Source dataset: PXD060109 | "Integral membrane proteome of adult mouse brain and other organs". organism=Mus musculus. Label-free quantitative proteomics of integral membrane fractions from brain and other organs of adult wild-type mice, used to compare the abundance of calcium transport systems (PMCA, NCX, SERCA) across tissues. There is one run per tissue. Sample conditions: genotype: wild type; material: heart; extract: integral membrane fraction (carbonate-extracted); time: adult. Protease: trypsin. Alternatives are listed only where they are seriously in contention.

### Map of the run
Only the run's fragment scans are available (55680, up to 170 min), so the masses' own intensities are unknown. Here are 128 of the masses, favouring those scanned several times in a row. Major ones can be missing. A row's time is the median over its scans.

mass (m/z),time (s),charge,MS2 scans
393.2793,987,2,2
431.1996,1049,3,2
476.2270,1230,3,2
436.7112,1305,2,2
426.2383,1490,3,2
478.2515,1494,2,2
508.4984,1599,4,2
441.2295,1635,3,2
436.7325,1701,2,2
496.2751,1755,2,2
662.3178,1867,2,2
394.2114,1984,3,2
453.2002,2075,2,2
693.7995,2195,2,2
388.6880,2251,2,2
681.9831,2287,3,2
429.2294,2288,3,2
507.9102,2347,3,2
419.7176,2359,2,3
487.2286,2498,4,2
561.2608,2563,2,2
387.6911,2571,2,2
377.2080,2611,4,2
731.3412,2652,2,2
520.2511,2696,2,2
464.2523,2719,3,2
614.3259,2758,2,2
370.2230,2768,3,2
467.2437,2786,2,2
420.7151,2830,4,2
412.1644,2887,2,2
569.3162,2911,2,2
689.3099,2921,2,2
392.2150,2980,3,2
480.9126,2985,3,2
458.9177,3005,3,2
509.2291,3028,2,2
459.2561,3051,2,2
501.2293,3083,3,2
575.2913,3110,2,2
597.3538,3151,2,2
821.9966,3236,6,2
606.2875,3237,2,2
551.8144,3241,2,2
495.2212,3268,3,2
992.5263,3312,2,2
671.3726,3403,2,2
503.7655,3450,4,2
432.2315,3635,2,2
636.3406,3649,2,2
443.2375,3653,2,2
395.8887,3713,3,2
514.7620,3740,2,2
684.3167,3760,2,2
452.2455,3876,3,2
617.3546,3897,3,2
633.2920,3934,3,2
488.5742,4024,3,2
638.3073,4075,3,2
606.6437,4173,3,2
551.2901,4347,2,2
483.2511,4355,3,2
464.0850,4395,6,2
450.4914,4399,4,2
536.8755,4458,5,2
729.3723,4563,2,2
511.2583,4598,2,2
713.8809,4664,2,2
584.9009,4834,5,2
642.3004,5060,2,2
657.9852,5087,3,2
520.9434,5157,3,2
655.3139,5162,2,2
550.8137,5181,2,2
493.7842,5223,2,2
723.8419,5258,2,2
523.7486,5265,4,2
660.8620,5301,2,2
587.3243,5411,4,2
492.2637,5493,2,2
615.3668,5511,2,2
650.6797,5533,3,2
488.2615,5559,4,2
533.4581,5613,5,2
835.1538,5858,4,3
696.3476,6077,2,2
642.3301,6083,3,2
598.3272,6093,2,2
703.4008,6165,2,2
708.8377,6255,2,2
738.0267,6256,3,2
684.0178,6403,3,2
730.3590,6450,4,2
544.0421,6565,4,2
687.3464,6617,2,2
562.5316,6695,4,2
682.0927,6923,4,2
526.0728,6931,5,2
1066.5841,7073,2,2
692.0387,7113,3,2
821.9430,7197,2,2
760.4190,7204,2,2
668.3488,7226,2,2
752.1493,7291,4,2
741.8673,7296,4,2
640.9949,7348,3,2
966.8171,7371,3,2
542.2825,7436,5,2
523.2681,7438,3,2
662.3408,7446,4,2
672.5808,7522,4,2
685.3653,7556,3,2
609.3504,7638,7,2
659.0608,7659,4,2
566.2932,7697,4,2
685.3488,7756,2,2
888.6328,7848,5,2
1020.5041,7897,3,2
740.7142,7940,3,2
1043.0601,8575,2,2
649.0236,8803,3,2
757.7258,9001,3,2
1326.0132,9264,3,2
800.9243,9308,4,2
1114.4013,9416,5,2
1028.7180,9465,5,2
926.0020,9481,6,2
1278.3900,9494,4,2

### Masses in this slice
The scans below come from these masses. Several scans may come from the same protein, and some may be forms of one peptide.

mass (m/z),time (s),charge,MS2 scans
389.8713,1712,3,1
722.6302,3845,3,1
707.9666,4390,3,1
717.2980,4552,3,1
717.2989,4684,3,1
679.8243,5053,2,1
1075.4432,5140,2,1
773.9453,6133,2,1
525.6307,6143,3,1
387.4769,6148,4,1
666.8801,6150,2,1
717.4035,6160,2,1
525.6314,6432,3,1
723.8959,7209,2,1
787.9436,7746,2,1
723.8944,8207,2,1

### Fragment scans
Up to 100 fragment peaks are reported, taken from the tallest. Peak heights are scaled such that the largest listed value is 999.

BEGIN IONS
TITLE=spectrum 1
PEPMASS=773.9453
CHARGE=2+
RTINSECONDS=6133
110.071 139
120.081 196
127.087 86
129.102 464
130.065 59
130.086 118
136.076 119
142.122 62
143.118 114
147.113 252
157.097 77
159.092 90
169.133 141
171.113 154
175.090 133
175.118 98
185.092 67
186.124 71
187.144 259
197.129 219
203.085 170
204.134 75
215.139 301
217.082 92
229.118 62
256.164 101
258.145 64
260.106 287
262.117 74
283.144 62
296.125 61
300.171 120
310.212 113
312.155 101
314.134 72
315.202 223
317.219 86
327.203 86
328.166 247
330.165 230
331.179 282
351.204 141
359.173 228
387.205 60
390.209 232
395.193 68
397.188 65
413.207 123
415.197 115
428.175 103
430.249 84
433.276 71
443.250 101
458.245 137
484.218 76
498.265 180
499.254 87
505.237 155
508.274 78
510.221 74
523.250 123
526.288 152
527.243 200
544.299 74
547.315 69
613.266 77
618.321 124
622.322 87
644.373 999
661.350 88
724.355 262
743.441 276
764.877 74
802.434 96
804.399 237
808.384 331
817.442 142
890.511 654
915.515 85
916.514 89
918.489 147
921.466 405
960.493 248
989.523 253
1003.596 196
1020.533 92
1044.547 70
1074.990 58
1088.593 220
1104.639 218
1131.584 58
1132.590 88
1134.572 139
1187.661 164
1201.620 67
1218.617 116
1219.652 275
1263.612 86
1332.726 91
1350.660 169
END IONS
ID: LTLDTIFVPNTGKK 98%
From: Non-selective voltage-gated ion channel VDAC3 (Vdac3, Q60931)
What each peak is:
imm(F): 120.081
y1-H2O: 129.102
y1-NH3: 130.086
y1: 147.113
a2: 187.144
b2-H2O: 197.129
b2: 215.139
b3-H2O: 310.212
int(TLD-H2O): 312.155
y3-NH3: 315.202
int(TLD): 330.165
y4: 433.276
b4: 443.250
int(PNTGK): 498.265
b5-H2O: 526.288
b5: 544.299
y5: 547.315
y6: 644.373
y7: 743.441
y8: 890.511
y9: 1003.596
y10: 1104.639
y11: 1219.652
Apparently also in the isolation window: AMGVVVATGVNTEIGK/2 at m/z 773.42, with b2 203.085, y2 204.134, b3 260.106, y3 317.219, b4 359.173, b5 458.245, y6 661.350, y8 817.442, y9 918.489, y10 989.523, y11 1088.593, y12 1187.661

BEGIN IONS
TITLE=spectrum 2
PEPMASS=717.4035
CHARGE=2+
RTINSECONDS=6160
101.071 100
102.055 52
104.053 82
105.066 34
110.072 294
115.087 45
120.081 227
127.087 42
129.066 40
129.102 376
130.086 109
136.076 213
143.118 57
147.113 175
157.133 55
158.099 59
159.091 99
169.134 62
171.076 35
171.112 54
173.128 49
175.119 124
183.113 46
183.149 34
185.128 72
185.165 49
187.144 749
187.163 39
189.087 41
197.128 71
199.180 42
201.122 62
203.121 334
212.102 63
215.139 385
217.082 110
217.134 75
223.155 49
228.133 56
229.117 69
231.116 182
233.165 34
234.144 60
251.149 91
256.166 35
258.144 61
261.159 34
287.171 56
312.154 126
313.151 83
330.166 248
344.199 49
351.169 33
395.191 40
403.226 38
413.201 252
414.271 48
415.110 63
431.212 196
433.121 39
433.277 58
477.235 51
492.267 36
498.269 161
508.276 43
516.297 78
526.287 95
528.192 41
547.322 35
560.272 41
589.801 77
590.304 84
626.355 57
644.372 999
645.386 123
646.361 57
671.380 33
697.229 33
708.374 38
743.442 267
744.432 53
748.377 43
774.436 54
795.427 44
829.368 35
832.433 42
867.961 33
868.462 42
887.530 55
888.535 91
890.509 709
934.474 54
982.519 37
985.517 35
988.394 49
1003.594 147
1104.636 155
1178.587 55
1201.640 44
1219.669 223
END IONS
Compared with scan 1, this peptide measures about 113.08 Da lighter. Shared peaks include that scan's y4, y5, y6, y7, y8, y9, y10 and y11. Shifted by that mass: scan 1's b4 to 330.166 (b3 here), b5 to 431.212 (b4 here).
ID: TLDTIFVPNTGKK 99%
From: Non-selective voltage-gated ion channel VDAC3 (Vdac3, Q60931)
What each peak is:
imm(F): 120.081
y1-H2O: 129.102
y1-NH3: 130.086
y1: 147.113
a2: 187.144
int(DT-CO): 189.087
b2-H2O: 197.128
int(LD-CO): 201.122
int(PN): 212.102
b2: 215.139
int(DT): 217.082
int(LD): 229.117
int(IF-CO): 233.165
int(IF): 261.159
int(TGK): 287.171
b3-H2O: 312.154
int(PNT): 313.151
b3: 330.166
int(FVP): 344.199
b4-H2O: 413.201
b4: 431.212
y4: 433.277
int(DTIF): 477.235
int(PNTGK): 498.269
b5-H2O: 526.287
y5: 547.322
y6-H2O: 626.355
y6: 644.372
y7: 743.442
y8: 890.509
y9: 1003.594
y10: 1104.636
y11: 1219.669

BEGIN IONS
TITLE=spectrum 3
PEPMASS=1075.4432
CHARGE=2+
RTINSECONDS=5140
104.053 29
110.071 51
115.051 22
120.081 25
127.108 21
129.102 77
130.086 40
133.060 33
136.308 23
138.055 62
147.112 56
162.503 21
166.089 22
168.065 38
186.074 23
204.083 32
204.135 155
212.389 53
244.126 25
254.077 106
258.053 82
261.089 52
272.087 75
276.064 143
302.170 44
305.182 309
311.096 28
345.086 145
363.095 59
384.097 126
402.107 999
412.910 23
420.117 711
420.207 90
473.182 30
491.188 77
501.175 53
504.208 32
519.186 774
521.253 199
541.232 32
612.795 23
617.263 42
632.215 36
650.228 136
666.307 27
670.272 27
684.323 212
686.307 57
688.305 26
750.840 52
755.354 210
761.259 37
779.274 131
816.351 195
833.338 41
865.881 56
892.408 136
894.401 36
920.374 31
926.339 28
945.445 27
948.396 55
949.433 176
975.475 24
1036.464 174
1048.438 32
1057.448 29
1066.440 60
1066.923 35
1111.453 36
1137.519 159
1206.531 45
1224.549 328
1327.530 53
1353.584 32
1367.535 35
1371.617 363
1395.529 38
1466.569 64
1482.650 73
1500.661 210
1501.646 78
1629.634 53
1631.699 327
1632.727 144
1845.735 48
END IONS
ID: (+27.99)-SC(+57.02)SGVMEFSTSGHAYTDTGK 90%
From: a variant or close relative of Non-selective voltage-gated ion channel VDAC3 (Vdac3, Q60931)
What each peak is:
imm(M): 104.053
imm(H): 110.071
imm(F): 120.081
y1-H2O: 129.102
y1-NH3: 130.086
y1: 147.112
y2: 204.135
b2-H2O: 258.053
int(ME): 261.089
b2: 276.064
y3: 305.182
b3-H2O: 345.086
b3: 363.095
b4-H2O: 402.107
b4: 420.117
y4: 420.207
a5: 491.188
b5-H2O: 501.175
b5: 519.186
y5: 521.253
b6-H2O: 632.215
b6: 650.228
y6-H2O: 666.307
y6: 684.323
y13++: 686.307
y14++: 750.840
y7: 755.354
b7-H2O: 761.259
b7: 779.274
y15++: 816.351
y16++: 865.881
y8: 892.408
y17++: 894.401
b8: 926.339
y9: 949.433
y10: 1036.464
precursor-H2O++: 1066.440
precursor-NH3++: 1066.923
y11: 1137.519
y12-H2O: 1206.531
y12: 1224.549
y13-H2O: 1353.584
a13: 1367.535
y13: 1371.617
b13: 1395.529
b14: 1466.569
y14-H2O: 1482.650
y14: 1500.661
b15: 1629.634
y15: 1631.699
b17: 1845.735

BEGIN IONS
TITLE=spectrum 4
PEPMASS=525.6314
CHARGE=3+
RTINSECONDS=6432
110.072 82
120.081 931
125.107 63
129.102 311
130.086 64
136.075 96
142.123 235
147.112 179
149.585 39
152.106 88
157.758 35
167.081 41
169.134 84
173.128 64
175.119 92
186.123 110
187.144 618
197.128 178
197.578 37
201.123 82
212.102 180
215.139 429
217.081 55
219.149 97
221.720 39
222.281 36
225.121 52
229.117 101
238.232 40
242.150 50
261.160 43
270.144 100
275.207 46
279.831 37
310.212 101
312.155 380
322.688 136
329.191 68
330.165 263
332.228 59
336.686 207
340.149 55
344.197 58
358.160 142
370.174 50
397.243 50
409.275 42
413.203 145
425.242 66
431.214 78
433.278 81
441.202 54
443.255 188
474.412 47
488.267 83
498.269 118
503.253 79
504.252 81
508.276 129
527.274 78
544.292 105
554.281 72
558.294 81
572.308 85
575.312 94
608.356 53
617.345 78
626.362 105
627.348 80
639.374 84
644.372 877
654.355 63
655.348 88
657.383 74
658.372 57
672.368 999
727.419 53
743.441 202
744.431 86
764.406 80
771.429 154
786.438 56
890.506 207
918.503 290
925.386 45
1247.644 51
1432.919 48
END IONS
Relative to scan 1, the neutral mass is about 28.00 Da heavier. The peaks in common include scan 1's b2, b4, b5 and y1. Shifted by that mass: that scan's y5 to 575.312, y6 to 672.368, y7 to 771.429, y8 to 918.503, y11 to 1247.644.
ID: LTLDTIFVPNT(+27.99)GKK 60%; else LTLDTIFVPNTGK(+27.99)K 10%
From: Non-selective voltage-gated ion channel VDAC3 (Vdac3, Q60931), if the peptide is right
What each peak is under the best match:
imm(F): 120.081
y1-H2O: 129.102
y1-NH3: 130.086
y1: 147.112
int(GK): 186.123
a2: 187.144
b2-H2O: 197.128
int(LD-CO): 201.123
int(PN): 212.102
b2: 215.139
int(DT): 217.081
int(LD): 229.117
int(IF): 261.160
y2: 275.207
b3-H2O: 310.212
int(TLD-H2O): 312.155
int(TLD): 330.165
y3: 332.228
y6++: 336.686
int(FVP): 344.197
b4-H2O: 425.242
int(TLDT): 431.214
b4: 443.255
b5: 544.292
y5-NH3: 558.294
y5: 575.312
b6-H2O: 639.374
y6-H2O: 654.355
y6-NH3: 655.348
b6: 657.383
y6: 672.368
y7: 771.429
b7-H2O: 786.438
y8: 918.503
y11: 1247.644

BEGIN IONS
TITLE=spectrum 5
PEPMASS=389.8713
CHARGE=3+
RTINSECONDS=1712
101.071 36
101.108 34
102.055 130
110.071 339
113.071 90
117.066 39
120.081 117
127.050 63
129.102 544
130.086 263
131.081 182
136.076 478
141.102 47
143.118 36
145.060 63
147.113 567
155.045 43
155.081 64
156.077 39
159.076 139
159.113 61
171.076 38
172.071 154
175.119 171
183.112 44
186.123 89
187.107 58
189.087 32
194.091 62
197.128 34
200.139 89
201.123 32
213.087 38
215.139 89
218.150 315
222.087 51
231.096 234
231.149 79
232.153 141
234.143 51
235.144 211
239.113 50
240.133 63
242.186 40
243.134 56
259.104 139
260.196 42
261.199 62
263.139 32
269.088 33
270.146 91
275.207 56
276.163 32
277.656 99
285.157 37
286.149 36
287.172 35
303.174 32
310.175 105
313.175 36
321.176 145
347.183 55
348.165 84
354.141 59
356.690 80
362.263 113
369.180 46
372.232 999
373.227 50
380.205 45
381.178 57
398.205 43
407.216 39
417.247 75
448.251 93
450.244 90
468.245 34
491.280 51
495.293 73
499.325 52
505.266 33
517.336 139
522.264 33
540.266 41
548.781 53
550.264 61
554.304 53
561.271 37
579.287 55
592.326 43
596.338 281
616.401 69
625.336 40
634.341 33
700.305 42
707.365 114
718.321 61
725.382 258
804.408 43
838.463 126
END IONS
ID: ASGNLETK(+57.02)YK 90%
From: Non-selective voltage-gated ion channel VDAC3 (Vdac3, Q60931)
What each peak is:
imm(K): 101.108
imm(E): 102.055
y1-H2O: 129.102
y1-NH3: 130.086
a2: 131.081
imm(Y): 136.076
y1: 147.113
b2: 159.076
int(SGN): 259.104
int(GNL): 285.157
y2: 310.175
y7-NH3++: 468.245
y3: 495.293
y8++: 505.266
y9-NH3++: 540.266
y9++: 548.781
y4: 596.338
y5-H2O: 707.365
y5: 725.382
y6: 838.463

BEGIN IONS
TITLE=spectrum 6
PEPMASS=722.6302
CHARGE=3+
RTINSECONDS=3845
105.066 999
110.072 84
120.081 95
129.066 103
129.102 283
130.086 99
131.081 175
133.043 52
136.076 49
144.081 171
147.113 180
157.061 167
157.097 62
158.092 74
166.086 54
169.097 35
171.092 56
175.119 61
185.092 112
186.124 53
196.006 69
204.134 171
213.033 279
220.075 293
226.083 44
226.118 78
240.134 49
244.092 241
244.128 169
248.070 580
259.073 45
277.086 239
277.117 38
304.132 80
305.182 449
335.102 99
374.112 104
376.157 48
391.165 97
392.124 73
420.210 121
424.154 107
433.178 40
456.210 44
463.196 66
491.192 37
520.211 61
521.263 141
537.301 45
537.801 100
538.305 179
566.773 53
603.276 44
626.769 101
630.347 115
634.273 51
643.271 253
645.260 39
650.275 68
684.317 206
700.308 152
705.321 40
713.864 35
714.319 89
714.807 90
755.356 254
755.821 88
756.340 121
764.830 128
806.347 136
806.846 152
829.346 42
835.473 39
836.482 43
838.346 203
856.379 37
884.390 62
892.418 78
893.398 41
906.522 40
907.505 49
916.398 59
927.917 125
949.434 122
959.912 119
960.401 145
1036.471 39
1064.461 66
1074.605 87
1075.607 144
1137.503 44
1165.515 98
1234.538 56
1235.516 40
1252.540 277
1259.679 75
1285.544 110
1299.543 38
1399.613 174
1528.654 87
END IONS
Against scan 3, the neutral mass is about 16.00 Da heavier. The peaks in common include that scan's y2, y3, y4, y5, y6, y7, y8 and y9.
ID: SC(+57.02)SGVM(+15.99)EFSTS(+27.99)GHAYTDTGK 65%; else SC(+57.02)SGVM(+15.99)EFST(+27.99)SGHAYTDTGK 15%; else SC(+57.02)SGVM(+15.99)EFS(+27.99)TSGHAYTDTGK 10%
From: a variant or close relative of Non-selective voltage-gated ion channel VDAC3 (Vdac3, Q60931)
What each peak is under the best match:
imm(H): 110.072
imm(F): 120.081
y1-H2O: 129.102
y1-NH3: 130.086
imm(C(cam)): 133.043
imm(Y): 136.076
y1: 147.113
int(GV): 157.097
y2-H2O: 186.124
y2: 204.134
a2: 220.075
int(SGV-H2O): 226.118
int(SGV): 244.128
b2: 248.070
int(M(+15.99)E-H2O): 259.073
int(M(+15.99)E): 277.086
int(EF): 277.117
int(GVM(+15.99)): 304.132
y3: 305.182
b3: 335.102
b4-H2O: 374.112
int(SGVM(+15.99)): 391.165
b4: 392.124
y4: 420.210
int(M(+15.99)EF): 424.154
int(GVM(+15.99)E): 433.178
a5: 463.196
b5: 491.192
y5: 521.263
y12++: 626.769
y6: 684.317
y13++: 700.308
y7: 755.356
y14-H2O++: 755.821
y14++: 764.830
y15-CH4SO++: 806.347
y15-CH4SO++ isotope: 806.846
y15-H2O++: 829.346
y15++: 838.346
y17-CH4SO++: 884.390
y8: 892.418
y17++: 916.398
y9: 949.434
y18++: 959.912
y10: 1064.461
y11: 1165.515
y12-H2O: 1234.538
y12-NH3: 1235.516
y12: 1252.540
y13: 1399.613
y14: 1528.654

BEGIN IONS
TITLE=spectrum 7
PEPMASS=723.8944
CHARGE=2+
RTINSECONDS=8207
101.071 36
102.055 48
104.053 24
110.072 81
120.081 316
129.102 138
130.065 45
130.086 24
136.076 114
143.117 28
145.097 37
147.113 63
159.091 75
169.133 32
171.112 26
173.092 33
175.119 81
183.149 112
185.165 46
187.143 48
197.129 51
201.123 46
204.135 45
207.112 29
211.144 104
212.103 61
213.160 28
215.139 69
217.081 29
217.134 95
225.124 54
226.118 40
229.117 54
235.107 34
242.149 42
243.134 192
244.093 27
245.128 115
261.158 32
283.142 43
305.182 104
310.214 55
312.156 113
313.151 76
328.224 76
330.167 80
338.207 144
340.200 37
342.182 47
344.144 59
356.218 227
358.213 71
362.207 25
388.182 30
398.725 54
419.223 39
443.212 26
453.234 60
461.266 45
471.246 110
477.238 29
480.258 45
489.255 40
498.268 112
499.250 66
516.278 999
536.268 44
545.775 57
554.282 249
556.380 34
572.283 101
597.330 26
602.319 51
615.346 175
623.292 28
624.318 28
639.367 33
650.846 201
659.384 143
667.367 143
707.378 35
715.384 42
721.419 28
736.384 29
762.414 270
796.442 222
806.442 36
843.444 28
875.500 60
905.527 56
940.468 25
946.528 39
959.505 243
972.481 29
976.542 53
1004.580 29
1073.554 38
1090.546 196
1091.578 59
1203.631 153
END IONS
ID: (+27.99)-LTLDTIFVPNTGK 80%; else LT(+27.99)LDTIFVPNTGK 10%
From: Non-selective voltage-gated ion channel VDAC3 (Vdac3, Q60931)
What each peak is under the best match:
imm(F): 120.081
y1-H2O: 129.102
y1-NH3: 130.086
y1: 147.113
int(VP-CO): 169.133
int(VP): 197.129
int(LD-CO): 201.123
y2: 204.135
int(PN): 212.103
a2: 215.139
int(DT): 217.081
b2-H2O: 225.124
int(LD): 229.117
b2: 243.134
int(IF): 261.158
y3: 305.182
int(TLD-H2O): 312.156
int(PNT): 313.151
a3: 328.224
int(TLD): 330.167
b3-H2O: 338.207
b3: 356.218
int(TIF): 362.207
y4: 419.223
b4-H2O: 453.234
b4: 471.246
y5-H2O: 498.268
y5-NH3: 499.250
y5: 516.278
b5-H2O: 554.282
y6-H2O: 597.330
y6: 615.346
b6-H2O: 667.367
precursor-NH3++: 715.384
y7: 762.414
y8: 875.500
y9: 976.542
y10-H2O: 1073.554
y10: 1091.578

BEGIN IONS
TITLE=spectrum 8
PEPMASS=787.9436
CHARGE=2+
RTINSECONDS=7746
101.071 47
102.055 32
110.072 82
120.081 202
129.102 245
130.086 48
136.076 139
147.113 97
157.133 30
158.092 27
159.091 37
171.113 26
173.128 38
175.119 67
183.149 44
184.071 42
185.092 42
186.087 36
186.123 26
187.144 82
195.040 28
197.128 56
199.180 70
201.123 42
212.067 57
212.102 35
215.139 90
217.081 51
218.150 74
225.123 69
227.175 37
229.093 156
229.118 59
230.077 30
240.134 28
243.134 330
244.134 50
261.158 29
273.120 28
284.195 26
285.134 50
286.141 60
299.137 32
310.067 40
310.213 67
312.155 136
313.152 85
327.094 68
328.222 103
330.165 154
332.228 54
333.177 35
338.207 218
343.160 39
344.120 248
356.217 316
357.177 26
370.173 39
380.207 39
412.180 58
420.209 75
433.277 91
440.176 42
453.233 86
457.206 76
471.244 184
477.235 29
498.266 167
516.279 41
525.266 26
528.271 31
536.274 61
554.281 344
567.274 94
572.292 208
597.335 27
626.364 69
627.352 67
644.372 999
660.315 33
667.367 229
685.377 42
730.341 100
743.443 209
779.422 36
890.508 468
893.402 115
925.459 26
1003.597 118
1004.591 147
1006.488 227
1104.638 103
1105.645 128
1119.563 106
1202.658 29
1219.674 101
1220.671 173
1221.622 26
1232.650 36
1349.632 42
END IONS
Against scan 1, this peptide measures about 28.00 Da heavier. The peaks in common include scan 1's y1, y4, y6, y7, y8, y9, y10 and y11. Moved by the same mass: that scan's b2 to 243.134, b4 to 471.244, b5 to 572.292.
ID: (+27.99)-LTLDTIFVPNTGKK 80%; else LT(+27.99)LDTIFVPNTGKK 5%
From: Non-selective voltage-gated ion channel VDAC3 (Vdac3, Q60931)
What each peak is under the best match:
imm(F): 120.081
y1-H2O: 129.102
y1-NH3: 130.086
y1: 147.113
int(GK): 186.123
int(VP): 197.128
int(LD-CO): 201.123
int(PN): 212.102
a2: 215.139
int(DT): 217.081
b2-H2O: 225.123
int(LD): 229.118
b2: 243.134
int(IF): 261.158
int(NTG): 273.120
int(TLD-H2O): 312.155
int(PNT): 313.152
a3: 328.222
int(TLD): 330.165
y3: 332.228
b3-H2O: 338.207
b3: 356.217
int(PNTG): 370.173
y4: 433.277
b4-H2O: 453.233
b4: 471.244
int(DTIF): 477.235
int(PNTGK): 498.266
b5-H2O: 554.281
b5: 572.292
y6-H2O: 626.364
y6: 644.372
b6-H2O: 667.367
b6: 685.377
y7: 743.443
precursor-NH3++: 779.422
y8: 890.508
y9: 1003.597
y10: 1104.638
y10 isotope: 1105.645
y11: 1219.674

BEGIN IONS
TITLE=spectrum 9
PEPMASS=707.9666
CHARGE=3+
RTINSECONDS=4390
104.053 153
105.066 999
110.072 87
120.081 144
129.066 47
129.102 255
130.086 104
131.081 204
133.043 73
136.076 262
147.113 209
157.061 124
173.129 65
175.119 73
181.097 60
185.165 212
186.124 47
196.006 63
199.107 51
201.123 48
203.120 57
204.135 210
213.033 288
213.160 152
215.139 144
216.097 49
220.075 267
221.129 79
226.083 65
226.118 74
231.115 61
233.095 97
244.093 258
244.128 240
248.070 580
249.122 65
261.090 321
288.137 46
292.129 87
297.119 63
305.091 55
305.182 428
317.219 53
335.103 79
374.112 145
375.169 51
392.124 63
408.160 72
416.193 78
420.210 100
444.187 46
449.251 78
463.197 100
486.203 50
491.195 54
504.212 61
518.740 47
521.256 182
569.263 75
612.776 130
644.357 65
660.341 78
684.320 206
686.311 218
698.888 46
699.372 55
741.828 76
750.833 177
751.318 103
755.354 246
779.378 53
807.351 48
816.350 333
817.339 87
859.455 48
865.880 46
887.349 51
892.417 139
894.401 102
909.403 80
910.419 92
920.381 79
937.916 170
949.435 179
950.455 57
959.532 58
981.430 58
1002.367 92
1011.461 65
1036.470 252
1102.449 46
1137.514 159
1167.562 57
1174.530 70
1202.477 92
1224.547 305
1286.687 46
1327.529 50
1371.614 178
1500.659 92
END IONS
Compared with scan 3, this peptide measures about 27.99 Da lighter. Recurring here: scan 3's y12, y13, y13++, y14, y14++, y15++, y16++ and y17++. Shifted by that mass: that scan's b2 to 248.070, b3 to 335.103, b4 to 392.124, b5 to 491.195.
ID: SC(+57.02)SGVMEFSTSGHAYTDTGK 99%
From: a variant or close relative of Non-selective voltage-gated ion channel VDAC3 (Vdac3, Q60931)
What each peak is:
imm(M): 104.053
imm(H): 110.072
imm(F): 120.081
y1-H2O: 129.102
y1-NH3: 130.086
imm(C(cam)): 133.043
imm(Y): 136.076
y1: 147.113
y2-H2O: 186.124
int(VM-CO): 203.120
y2: 204.135
a2: 220.075
int(SGV-H2O): 226.118
int(VM): 231.115
int(ME-CO): 233.095
int(SGV): 244.128
b2: 248.070
int(ME): 261.090
int(GVM): 288.137
int(C(+57.02)SG): 305.091
y3: 305.182
b3: 335.103
b4-H2O: 374.112
int(SGVM): 375.169
b4: 392.124
int(MEF): 408.160
y4: 420.210
a5: 463.197
b5: 491.195
y10++: 518.740
y5: 521.256
y11++: 569.263
y12++: 612.776
y6: 684.320
y13++: 686.311
y14-H2O++: 741.828
y14++: 750.833
y7: 755.354
y15-H2O++: 807.351
y15++: 816.350
y16++: 865.880
y8: 892.417
y17++: 894.401
y18++: 937.916
y9: 949.435
y10: 1036.470
y11: 1137.514
y12: 1224.547
y13: 1371.614
y14: 1500.659
Apparently also in the isolation window: EIYTMDSTTDIK/2 at m/z 708.83, with y7 779.378, y8 910.419, y9 1011.461, y10 1174.530

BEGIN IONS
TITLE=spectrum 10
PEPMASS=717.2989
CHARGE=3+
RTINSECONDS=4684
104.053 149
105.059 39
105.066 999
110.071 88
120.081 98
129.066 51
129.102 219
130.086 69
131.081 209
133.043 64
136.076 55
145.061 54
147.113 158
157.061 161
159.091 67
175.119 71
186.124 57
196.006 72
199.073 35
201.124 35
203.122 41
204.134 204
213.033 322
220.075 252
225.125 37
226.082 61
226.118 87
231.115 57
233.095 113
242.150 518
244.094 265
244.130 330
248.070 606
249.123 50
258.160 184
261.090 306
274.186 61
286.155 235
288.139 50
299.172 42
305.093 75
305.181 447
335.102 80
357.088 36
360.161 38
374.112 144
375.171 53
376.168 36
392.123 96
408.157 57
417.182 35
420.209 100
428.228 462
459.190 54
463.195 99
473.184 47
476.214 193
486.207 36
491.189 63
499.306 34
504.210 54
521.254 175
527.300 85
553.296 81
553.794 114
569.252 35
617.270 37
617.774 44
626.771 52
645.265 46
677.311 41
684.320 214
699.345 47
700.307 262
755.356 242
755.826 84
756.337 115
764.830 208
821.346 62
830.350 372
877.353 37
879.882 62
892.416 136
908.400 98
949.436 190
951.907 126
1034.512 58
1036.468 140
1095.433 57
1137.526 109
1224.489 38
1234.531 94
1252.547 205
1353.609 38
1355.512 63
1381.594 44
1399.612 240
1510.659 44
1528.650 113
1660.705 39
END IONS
The same neutral mass as scan 3, in a different charge state, but 8 min earlier. A modification may sit on another residue here, which would move the fragments between the two sites. Recurring here: that scan's y3, y4, y5, y6, y7, y8, y9 and y10.
ID: SC(+57.02)SGVMEFS(+27.99)TSGHAYTDTGK 85%
From: a variant or close relative of Non-selective voltage-gated ion channel VDAC3 (Vdac3, Q60931)
What each peak is:
imm(M): 104.053
imm(H): 110.071
imm(F): 120.081
y1-H2O: 129.102
y1-NH3: 130.086
imm(C(cam)): 133.043
imm(Y): 136.076
int(SG): 145.061
y1: 147.113
y2-H2O: 186.124
int(VM-CO): 203.122
y2: 204.134
a2: 220.075
int(SGV-H2O): 226.118
int(VM): 231.115
int(ME-CO): 233.095
int(SGV): 244.130
b2: 248.070
int(ME): 261.090
int(GVM): 288.139
int(C(+57.02)SG): 305.093
y3: 305.181
b3: 335.102
int(VME): 360.161
b4-H2O: 374.112
int(SGVM): 375.171
b4: 392.123
int(MEF): 408.157
int(GVME): 417.182
y4: 420.209
a5: 463.195
b5-H2O: 473.184
b5: 491.189
y5: 521.254
y12-H2O++: 617.774
y12++: 626.771
y6: 684.320
y13++: 700.307
y7: 755.356
y14-H2O++: 755.826
y14++: 764.830
y15-H2O++: 821.346
y15++: 830.350
y16++: 879.882
y8: 892.416
y17++: 908.400
y9: 949.436
y18++: 951.907
y10: 1036.468
y12-H2O: 1234.531
y12: 1252.547
y13-H2O: 1381.594
y13: 1399.612
y14: 1528.650

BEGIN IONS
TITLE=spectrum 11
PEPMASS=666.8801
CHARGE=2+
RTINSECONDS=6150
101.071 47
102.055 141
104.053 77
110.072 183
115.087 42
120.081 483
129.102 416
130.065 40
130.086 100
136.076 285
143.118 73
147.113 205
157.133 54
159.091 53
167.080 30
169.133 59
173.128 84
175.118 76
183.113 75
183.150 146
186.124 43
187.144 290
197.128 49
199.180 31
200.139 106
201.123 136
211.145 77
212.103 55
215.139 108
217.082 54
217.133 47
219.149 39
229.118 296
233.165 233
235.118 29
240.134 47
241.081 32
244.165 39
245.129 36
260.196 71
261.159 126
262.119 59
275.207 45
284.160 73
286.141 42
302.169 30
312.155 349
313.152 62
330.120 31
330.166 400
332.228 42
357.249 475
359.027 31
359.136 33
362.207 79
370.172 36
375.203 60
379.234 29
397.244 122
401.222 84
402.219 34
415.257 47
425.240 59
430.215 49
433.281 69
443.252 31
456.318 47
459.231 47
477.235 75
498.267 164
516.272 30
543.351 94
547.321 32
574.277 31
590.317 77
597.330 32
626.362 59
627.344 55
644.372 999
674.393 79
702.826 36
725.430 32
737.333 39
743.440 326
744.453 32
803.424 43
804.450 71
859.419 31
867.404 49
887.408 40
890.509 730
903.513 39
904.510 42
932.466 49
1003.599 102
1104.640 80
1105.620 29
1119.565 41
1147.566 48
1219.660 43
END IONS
Relative to scan 2, the neutral mass is about 101.05 Da lighter. Recurring here: that scan's y4, y5, y6, y7, y8, y9, y10 and y11. Moved by the same mass: scan 2's b3 to 229.118 (b2 here), b4 to 330.166 (b3 here).
ID: LDTIFVPNTGKK 99%
From: Non-selective voltage-gated ion channel VDAC3 (Vdac3, Q60931)
What each peak is:
imm(F): 120.081
y1-H2O: 129.102
y1-NH3: 130.086
y1: 147.113
int(VP-CO): 169.133
int(GK): 186.124
int(TI-CO): 187.144
int(VP): 197.128
a2: 201.123
int(PN): 212.103
int(TI): 215.139
int(DT): 217.082
b2: 229.118
int(IF-CO): 233.165
int(IF): 261.159
y2: 275.207
a3: 302.169
b3-H2O: 312.155
int(PNT): 313.152
b3: 330.166
y3: 332.228
int(TIF): 362.207
int(PNTG): 370.172
a4: 415.257
b4-H2O: 425.240
y4: 433.281
b4: 443.252
int(DTIF): 477.235
int(PNTGK): 498.267
y5: 547.321
b5: 590.317
y6-H2O: 626.362
y6-NH3: 627.344
y6: 644.372
y7-H2O: 725.430
y7: 743.440
y8: 890.509
y9: 1003.599
y10: 1104.640
y11: 1219.660

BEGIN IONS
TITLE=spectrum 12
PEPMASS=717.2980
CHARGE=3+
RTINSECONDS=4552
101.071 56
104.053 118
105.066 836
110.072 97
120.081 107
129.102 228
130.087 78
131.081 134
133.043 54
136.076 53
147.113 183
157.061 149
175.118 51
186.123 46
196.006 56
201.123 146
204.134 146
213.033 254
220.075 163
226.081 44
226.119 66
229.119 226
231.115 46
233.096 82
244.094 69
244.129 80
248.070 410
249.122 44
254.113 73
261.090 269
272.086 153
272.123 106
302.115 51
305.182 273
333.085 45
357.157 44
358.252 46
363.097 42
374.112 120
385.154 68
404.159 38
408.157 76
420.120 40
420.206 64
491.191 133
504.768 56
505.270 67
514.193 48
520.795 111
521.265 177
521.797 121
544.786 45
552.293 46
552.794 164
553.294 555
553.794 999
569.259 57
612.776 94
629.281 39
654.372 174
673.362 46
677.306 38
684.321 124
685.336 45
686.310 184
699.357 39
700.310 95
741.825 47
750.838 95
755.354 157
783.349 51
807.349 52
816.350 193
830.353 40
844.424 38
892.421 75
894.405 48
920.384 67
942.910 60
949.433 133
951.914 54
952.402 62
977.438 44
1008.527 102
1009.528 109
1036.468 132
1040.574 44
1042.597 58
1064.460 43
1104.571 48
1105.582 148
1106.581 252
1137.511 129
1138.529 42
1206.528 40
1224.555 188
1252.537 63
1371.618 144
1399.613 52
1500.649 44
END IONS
The same neutral mass as scan 3, at another charge, but 10 min earlier. A modification may sit on another residue here, which would move the fragments between the two sites. Shared peaks include scan 3's y11, y12, y13, y13++, y14, y14++, y15++ and y17++.
ID: SC(+57.02)S(+27.99)GVMEFSTSGHAYTDTGK 90%
From: a variant or close relative of Non-selective voltage-gated ion channel VDAC3 (Vdac3, Q60931)
What each peak is:
imm(M): 104.053
imm(H): 110.072
imm(F): 120.081
y1-H2O: 129.102
y1-NH3: 130.087
imm(C(cam)): 133.043
imm(Y): 136.076
y1: 147.113
y2-H2O: 186.123
y2: 204.134
a2: 220.075
b2: 248.070
int(S(+27.99)GV-H2O): 254.113
int(S(+27.99)GV): 272.123
y3: 305.182
int(C(+57.02)S(+27.99)G): 333.085
b3: 363.097
int(MEF): 408.157
b4: 420.120
y4: 420.206
y5: 521.265
y11++: 569.259
y12++: 612.776
y13-H2O++: 677.306
y6: 684.321
y13++: 686.310
y14-H2O++: 741.825
y14++: 750.838
y7: 755.354
y15-H2O++: 807.349
y15++: 816.350
y8: 892.421
y17++: 894.405
y18-H2O++: 942.910
y9: 949.433
y18++: 951.914
y10: 1036.468
y11: 1137.511
y12-H2O: 1206.528
y12: 1224.555
y13: 1371.618
y14: 1500.649

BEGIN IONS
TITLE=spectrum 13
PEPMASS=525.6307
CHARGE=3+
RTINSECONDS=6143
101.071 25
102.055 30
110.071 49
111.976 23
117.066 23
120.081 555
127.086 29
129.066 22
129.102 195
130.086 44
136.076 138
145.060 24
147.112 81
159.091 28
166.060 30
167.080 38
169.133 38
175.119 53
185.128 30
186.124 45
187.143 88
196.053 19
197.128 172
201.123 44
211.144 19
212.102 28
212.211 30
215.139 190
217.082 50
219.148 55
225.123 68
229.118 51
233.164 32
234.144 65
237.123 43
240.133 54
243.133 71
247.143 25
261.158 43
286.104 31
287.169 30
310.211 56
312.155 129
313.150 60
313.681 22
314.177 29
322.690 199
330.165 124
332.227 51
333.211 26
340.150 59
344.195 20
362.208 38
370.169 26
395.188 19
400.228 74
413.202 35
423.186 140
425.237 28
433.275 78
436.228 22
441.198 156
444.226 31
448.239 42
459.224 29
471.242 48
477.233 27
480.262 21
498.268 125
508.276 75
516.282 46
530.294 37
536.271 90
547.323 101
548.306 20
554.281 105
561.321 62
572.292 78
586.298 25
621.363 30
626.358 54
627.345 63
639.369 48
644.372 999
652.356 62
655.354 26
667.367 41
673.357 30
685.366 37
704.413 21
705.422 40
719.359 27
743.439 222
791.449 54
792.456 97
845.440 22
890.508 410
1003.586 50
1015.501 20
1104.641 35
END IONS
Relative to scan 1, this peptide measures about 27.99 Da heavier. The peaks in common include scan 1's y1, y4, y5, y6, y7, y8, y9 and y10. Moved by the same mass: that scan's b2 to 243.133, b4 to 471.242, b5 to 572.292.
ID: (+27.99)-LTLDTIFVPNTGKK 70%; else LTLDT(+27.99)IFVPNTGKK 5%
From: Non-selective voltage-gated ion channel VDAC3 (Vdac3, Q60931), if the peptide is right
What each peak is under the best match:
imm(F): 120.081
y1-H2O: 129.102
y1-NH3: 130.086
y1: 147.112
int(VP-CO): 169.133
int(GK): 186.124
int(VP): 197.128
int(LD-CO): 201.123
int(PN): 212.102
a2: 215.139
int(DT): 217.082
int(FV-CO): 219.148
b2-H2O: 225.123
int(LD): 229.118
int(IF-CO): 233.164
b2: 243.133
int(FV): 247.143
int(IF): 261.158
int(TGK): 287.169
int(TLD-H2O): 312.155
int(PNT): 313.150
y6-H2O++: 313.681
y6-NH3++: 314.177
y6++: 322.690
int(TLD): 330.165
y3: 332.227
int(FVP): 344.195
int(TIF): 362.208
int(PNTG): 370.169
y4: 433.275
b4: 471.242
int(DTIF): 477.233
int(PNTGK): 498.268
y5-NH3: 530.294
y5: 547.323
b5-H2O: 554.281
b5: 572.292
y6-H2O: 626.358
y6-NH3: 627.345
y6: 644.372
b6-H2O: 667.367
b6: 685.366
y7: 743.439
y8: 890.508
y9: 1003.586
y10: 1104.641

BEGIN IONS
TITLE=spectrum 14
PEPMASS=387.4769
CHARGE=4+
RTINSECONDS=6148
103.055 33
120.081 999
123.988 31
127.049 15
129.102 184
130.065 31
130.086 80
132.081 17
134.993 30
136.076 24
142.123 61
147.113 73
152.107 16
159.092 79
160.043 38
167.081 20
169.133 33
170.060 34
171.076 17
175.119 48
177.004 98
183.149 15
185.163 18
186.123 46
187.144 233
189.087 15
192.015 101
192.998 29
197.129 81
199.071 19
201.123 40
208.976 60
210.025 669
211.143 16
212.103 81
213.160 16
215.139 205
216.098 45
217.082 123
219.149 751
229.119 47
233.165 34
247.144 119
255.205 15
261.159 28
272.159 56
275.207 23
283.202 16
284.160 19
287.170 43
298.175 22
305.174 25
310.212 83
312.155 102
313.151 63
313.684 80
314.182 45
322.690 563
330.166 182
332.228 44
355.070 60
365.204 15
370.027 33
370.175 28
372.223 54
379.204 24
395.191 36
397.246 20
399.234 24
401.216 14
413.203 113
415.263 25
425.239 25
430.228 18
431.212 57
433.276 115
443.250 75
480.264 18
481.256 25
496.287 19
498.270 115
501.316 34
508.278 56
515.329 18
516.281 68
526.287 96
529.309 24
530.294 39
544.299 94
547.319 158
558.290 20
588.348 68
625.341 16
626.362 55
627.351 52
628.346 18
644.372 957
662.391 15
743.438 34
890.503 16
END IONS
The same neutral mass as scan 1, at another charge and at about the same time. Recurring here: scan 1's b4, b5, y1, y4, y5, y6, y7 and y8.
ID: LTLDTIFVPNTGKK 99%
From: Non-selective voltage-gated ion channel VDAC3 (Vdac3, Q60931)
What each peak is:
imm(F): 120.081
y1-H2O: 129.102
y1-NH3: 130.086
y1: 147.113
int(GK): 186.123
a2: 187.144
int(DT-CO): 189.087
b2-H2O: 197.129
int(DT-H2O): 199.071
int(LD-CO): 201.123
int(PN): 212.103
b2: 215.139
int(NT): 216.098
int(DT): 217.082
int(FV-CO): 219.149
int(LD): 229.119
int(IF-CO): 233.165
int(FV): 247.144
int(IF): 261.159
y2: 275.207
int(TGK): 287.170
b3-H2O: 310.212
int(TLD-H2O): 312.155
int(PNT): 313.151
y6-H2O++: 313.684
y6++: 322.690
int(TLD): 330.166
y3: 332.228
int(PNTG): 370.175
y7++: 372.223
int(NTGK): 401.216
y4-H2O: 415.263
b4-H2O: 425.239
int(TLDT): 431.212
y4: 433.276
b4: 443.250
int(PNTGK): 498.270
b5-H2O: 526.287
y5-H2O: 529.309
y5-NH3: 530.294
b5: 544.299
y5: 547.319
y6-H2O: 626.362
y6-NH3: 627.351
y6: 644.372
y7: 743.438
y8: 890.503

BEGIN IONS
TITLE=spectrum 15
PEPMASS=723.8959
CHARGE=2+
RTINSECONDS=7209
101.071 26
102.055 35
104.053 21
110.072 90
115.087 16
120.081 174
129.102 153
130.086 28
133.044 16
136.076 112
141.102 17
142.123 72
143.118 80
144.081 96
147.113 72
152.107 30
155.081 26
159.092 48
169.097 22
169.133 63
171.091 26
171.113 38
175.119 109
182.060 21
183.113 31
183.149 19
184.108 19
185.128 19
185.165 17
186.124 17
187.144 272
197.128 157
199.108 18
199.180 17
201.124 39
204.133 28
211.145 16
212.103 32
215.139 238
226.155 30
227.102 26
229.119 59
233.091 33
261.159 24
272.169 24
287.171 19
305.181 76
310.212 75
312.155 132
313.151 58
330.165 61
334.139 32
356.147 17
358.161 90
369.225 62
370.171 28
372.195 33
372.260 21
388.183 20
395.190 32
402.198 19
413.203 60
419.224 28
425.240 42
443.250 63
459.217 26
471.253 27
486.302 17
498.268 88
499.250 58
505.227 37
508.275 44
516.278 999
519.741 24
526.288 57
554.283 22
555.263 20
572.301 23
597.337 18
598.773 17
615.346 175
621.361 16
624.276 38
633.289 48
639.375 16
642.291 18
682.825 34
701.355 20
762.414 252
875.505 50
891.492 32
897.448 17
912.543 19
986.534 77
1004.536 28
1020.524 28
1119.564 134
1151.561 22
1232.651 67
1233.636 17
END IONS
Compared with scan 1, the neutral mass is about 100.10 Da lighter. Recurring here: that scan's b2, b4 and y1. Shifted by that mass: scan 1's y10 to 1004.536 (y9 here), y11 to 1119.564 (y10 here).
ID: LTLDT(+27.99)IFVPNTGK 90%
From: Non-selective voltage-gated ion channel VDAC3 (Vdac3, Q60931)
What each peak is:
imm(F): 120.081
y1-H2O: 129.102
y1-NH3: 130.086
y1: 147.113
int(PN-CO): 184.108
y2-H2O: 186.124
a2: 187.144
b2-H2O: 197.128
int(LD-CO): 201.124
y2: 204.133
int(PN): 212.103
b2: 215.139
int(LD): 229.119
int(IF): 261.159
y3-H2O: 287.171
y3: 305.181
b3-H2O: 310.212
int(TLD-H2O): 312.155
int(PNT): 313.151
int(TLD): 330.165
int(LDT(+27.99)): 358.161
int(PNTG): 370.171
y4-NH3: 402.198
y4: 419.224
b4-H2O: 425.240
b4: 443.250
y5-H2O: 498.268
y5-NH3: 499.250
int(DT(+27.99)IF): 505.227
y5: 516.278
b5-H2O: 554.283
y6-H2O: 597.337
y6: 615.346
y7: 762.414
y8: 875.505
y9-H2O: 986.534
y9: 1004.536
y10: 1119.564
y11: 1232.651

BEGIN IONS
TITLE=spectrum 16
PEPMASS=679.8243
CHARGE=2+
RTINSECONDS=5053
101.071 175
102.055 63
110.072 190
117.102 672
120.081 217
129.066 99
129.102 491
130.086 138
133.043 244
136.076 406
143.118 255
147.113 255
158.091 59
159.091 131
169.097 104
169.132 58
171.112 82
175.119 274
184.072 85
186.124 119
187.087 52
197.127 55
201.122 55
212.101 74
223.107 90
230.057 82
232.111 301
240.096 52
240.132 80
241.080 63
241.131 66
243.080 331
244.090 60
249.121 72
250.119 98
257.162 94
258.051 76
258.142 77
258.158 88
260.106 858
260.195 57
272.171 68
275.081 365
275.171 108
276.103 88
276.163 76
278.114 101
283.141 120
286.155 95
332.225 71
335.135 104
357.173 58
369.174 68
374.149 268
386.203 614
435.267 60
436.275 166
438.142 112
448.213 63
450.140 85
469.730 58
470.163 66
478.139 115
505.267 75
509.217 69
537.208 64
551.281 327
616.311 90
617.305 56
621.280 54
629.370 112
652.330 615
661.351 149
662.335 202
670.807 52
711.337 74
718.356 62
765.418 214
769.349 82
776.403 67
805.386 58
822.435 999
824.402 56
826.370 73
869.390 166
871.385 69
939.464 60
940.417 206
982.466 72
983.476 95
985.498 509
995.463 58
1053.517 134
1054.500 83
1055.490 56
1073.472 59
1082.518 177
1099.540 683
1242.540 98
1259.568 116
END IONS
ID: VC(+57.02)NYGLTFT(+27.99)QK 85%
From: Non-selective voltage-gated ion channel VDAC3 (Vdac3, Q60931)
What each peak is:
imm(Q): 101.071
imm(F): 120.081
y1-H2O: 129.102
y1-NH3: 130.086
imm(C(cam)): 133.043
imm(Y): 136.076
int(GL-CO): 143.118
y1: 147.113
int(GL): 171.112
a2: 232.111
int(TF): 249.121
int(NY-CO): 250.119
y2-H2O: 257.162
y2-NH3: 258.142
b2: 260.106
int(C(+57.02)N): 275.081
y2: 275.171
int(NY): 278.114
int(NYG): 335.135
b3: 374.149
y3-H2O: 386.203
int(C(+57.02)NY): 438.142
a4: 509.217
b4: 537.208
y4: 551.281
y10-H2O++: 621.280
y5: 652.330
y6: 765.418
y7: 822.435
y8: 985.498
y9-NH3: 1082.518
y9: 1099.540
y10-NH3: 1242.540
y10: 1259.568

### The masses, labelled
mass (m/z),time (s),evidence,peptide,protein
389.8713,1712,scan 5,ASGNLETK(+57.02)YK,Vdac3
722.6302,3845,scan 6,SC(+57.02)SGVM(+15.99)EFSTS(+27.99)GHAYTDTGK (site uncertain),a variant or close relative of Vdac3
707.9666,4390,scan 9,SC(+57.02)SGVMEFSTSGHAYTDTGK,a variant or close relative of Vdac3
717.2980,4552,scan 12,SC(+57.02)S(+27.99)GVMEFSTSGHAYTDTGK,a variant or close relative of Vdac3
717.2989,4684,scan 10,SC(+57.02)SGVMEFS(+27.99)TSGHAYTDTGK,a variant or close relative of Vdac3
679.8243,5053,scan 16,VC(+57.02)NYGLTFT(+27.99)QK,Vdac3
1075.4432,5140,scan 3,(+27.99)-SC(+57.02)SGVMEFSTSGHAYTDTGK,a variant or close relative of Vdac3
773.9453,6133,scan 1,LTLDTIFVPNTGKK,Vdac3
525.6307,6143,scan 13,(+27.99)-LTLDTIFVPNTGKK (uncertain),"Vdac3, if the peptide is right"
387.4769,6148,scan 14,LTLDTIFVPNTGKK,Vdac3
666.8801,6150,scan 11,LDTIFVPNTGKK,Vdac3
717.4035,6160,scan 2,TLDTIFVPNTGKK,Vdac3
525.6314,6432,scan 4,LTLDTIFVPNT(+27.99)GKK (uncertain),"Vdac3, if the peptide is right"
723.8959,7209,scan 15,LTLDT(+27.99)IFVPNTGK,Vdac3
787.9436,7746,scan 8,(+27.99)-LTLDTIFVPNTGKK (site uncertain),Vdac3
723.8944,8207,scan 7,(+27.99)-LTLDTIFVPNTGK (site uncertain),Vdac3

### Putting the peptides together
- Scans 1, 2, 3, 5, 6, 7, 8, 9, 10, 11, 12, 14, 15 and 16: 7 peptides of Non-selective voltage-gated ion channel VDAC3 (Vdac3, Q60931) or of its close relatives. Scans 4 and 13 may belong here too.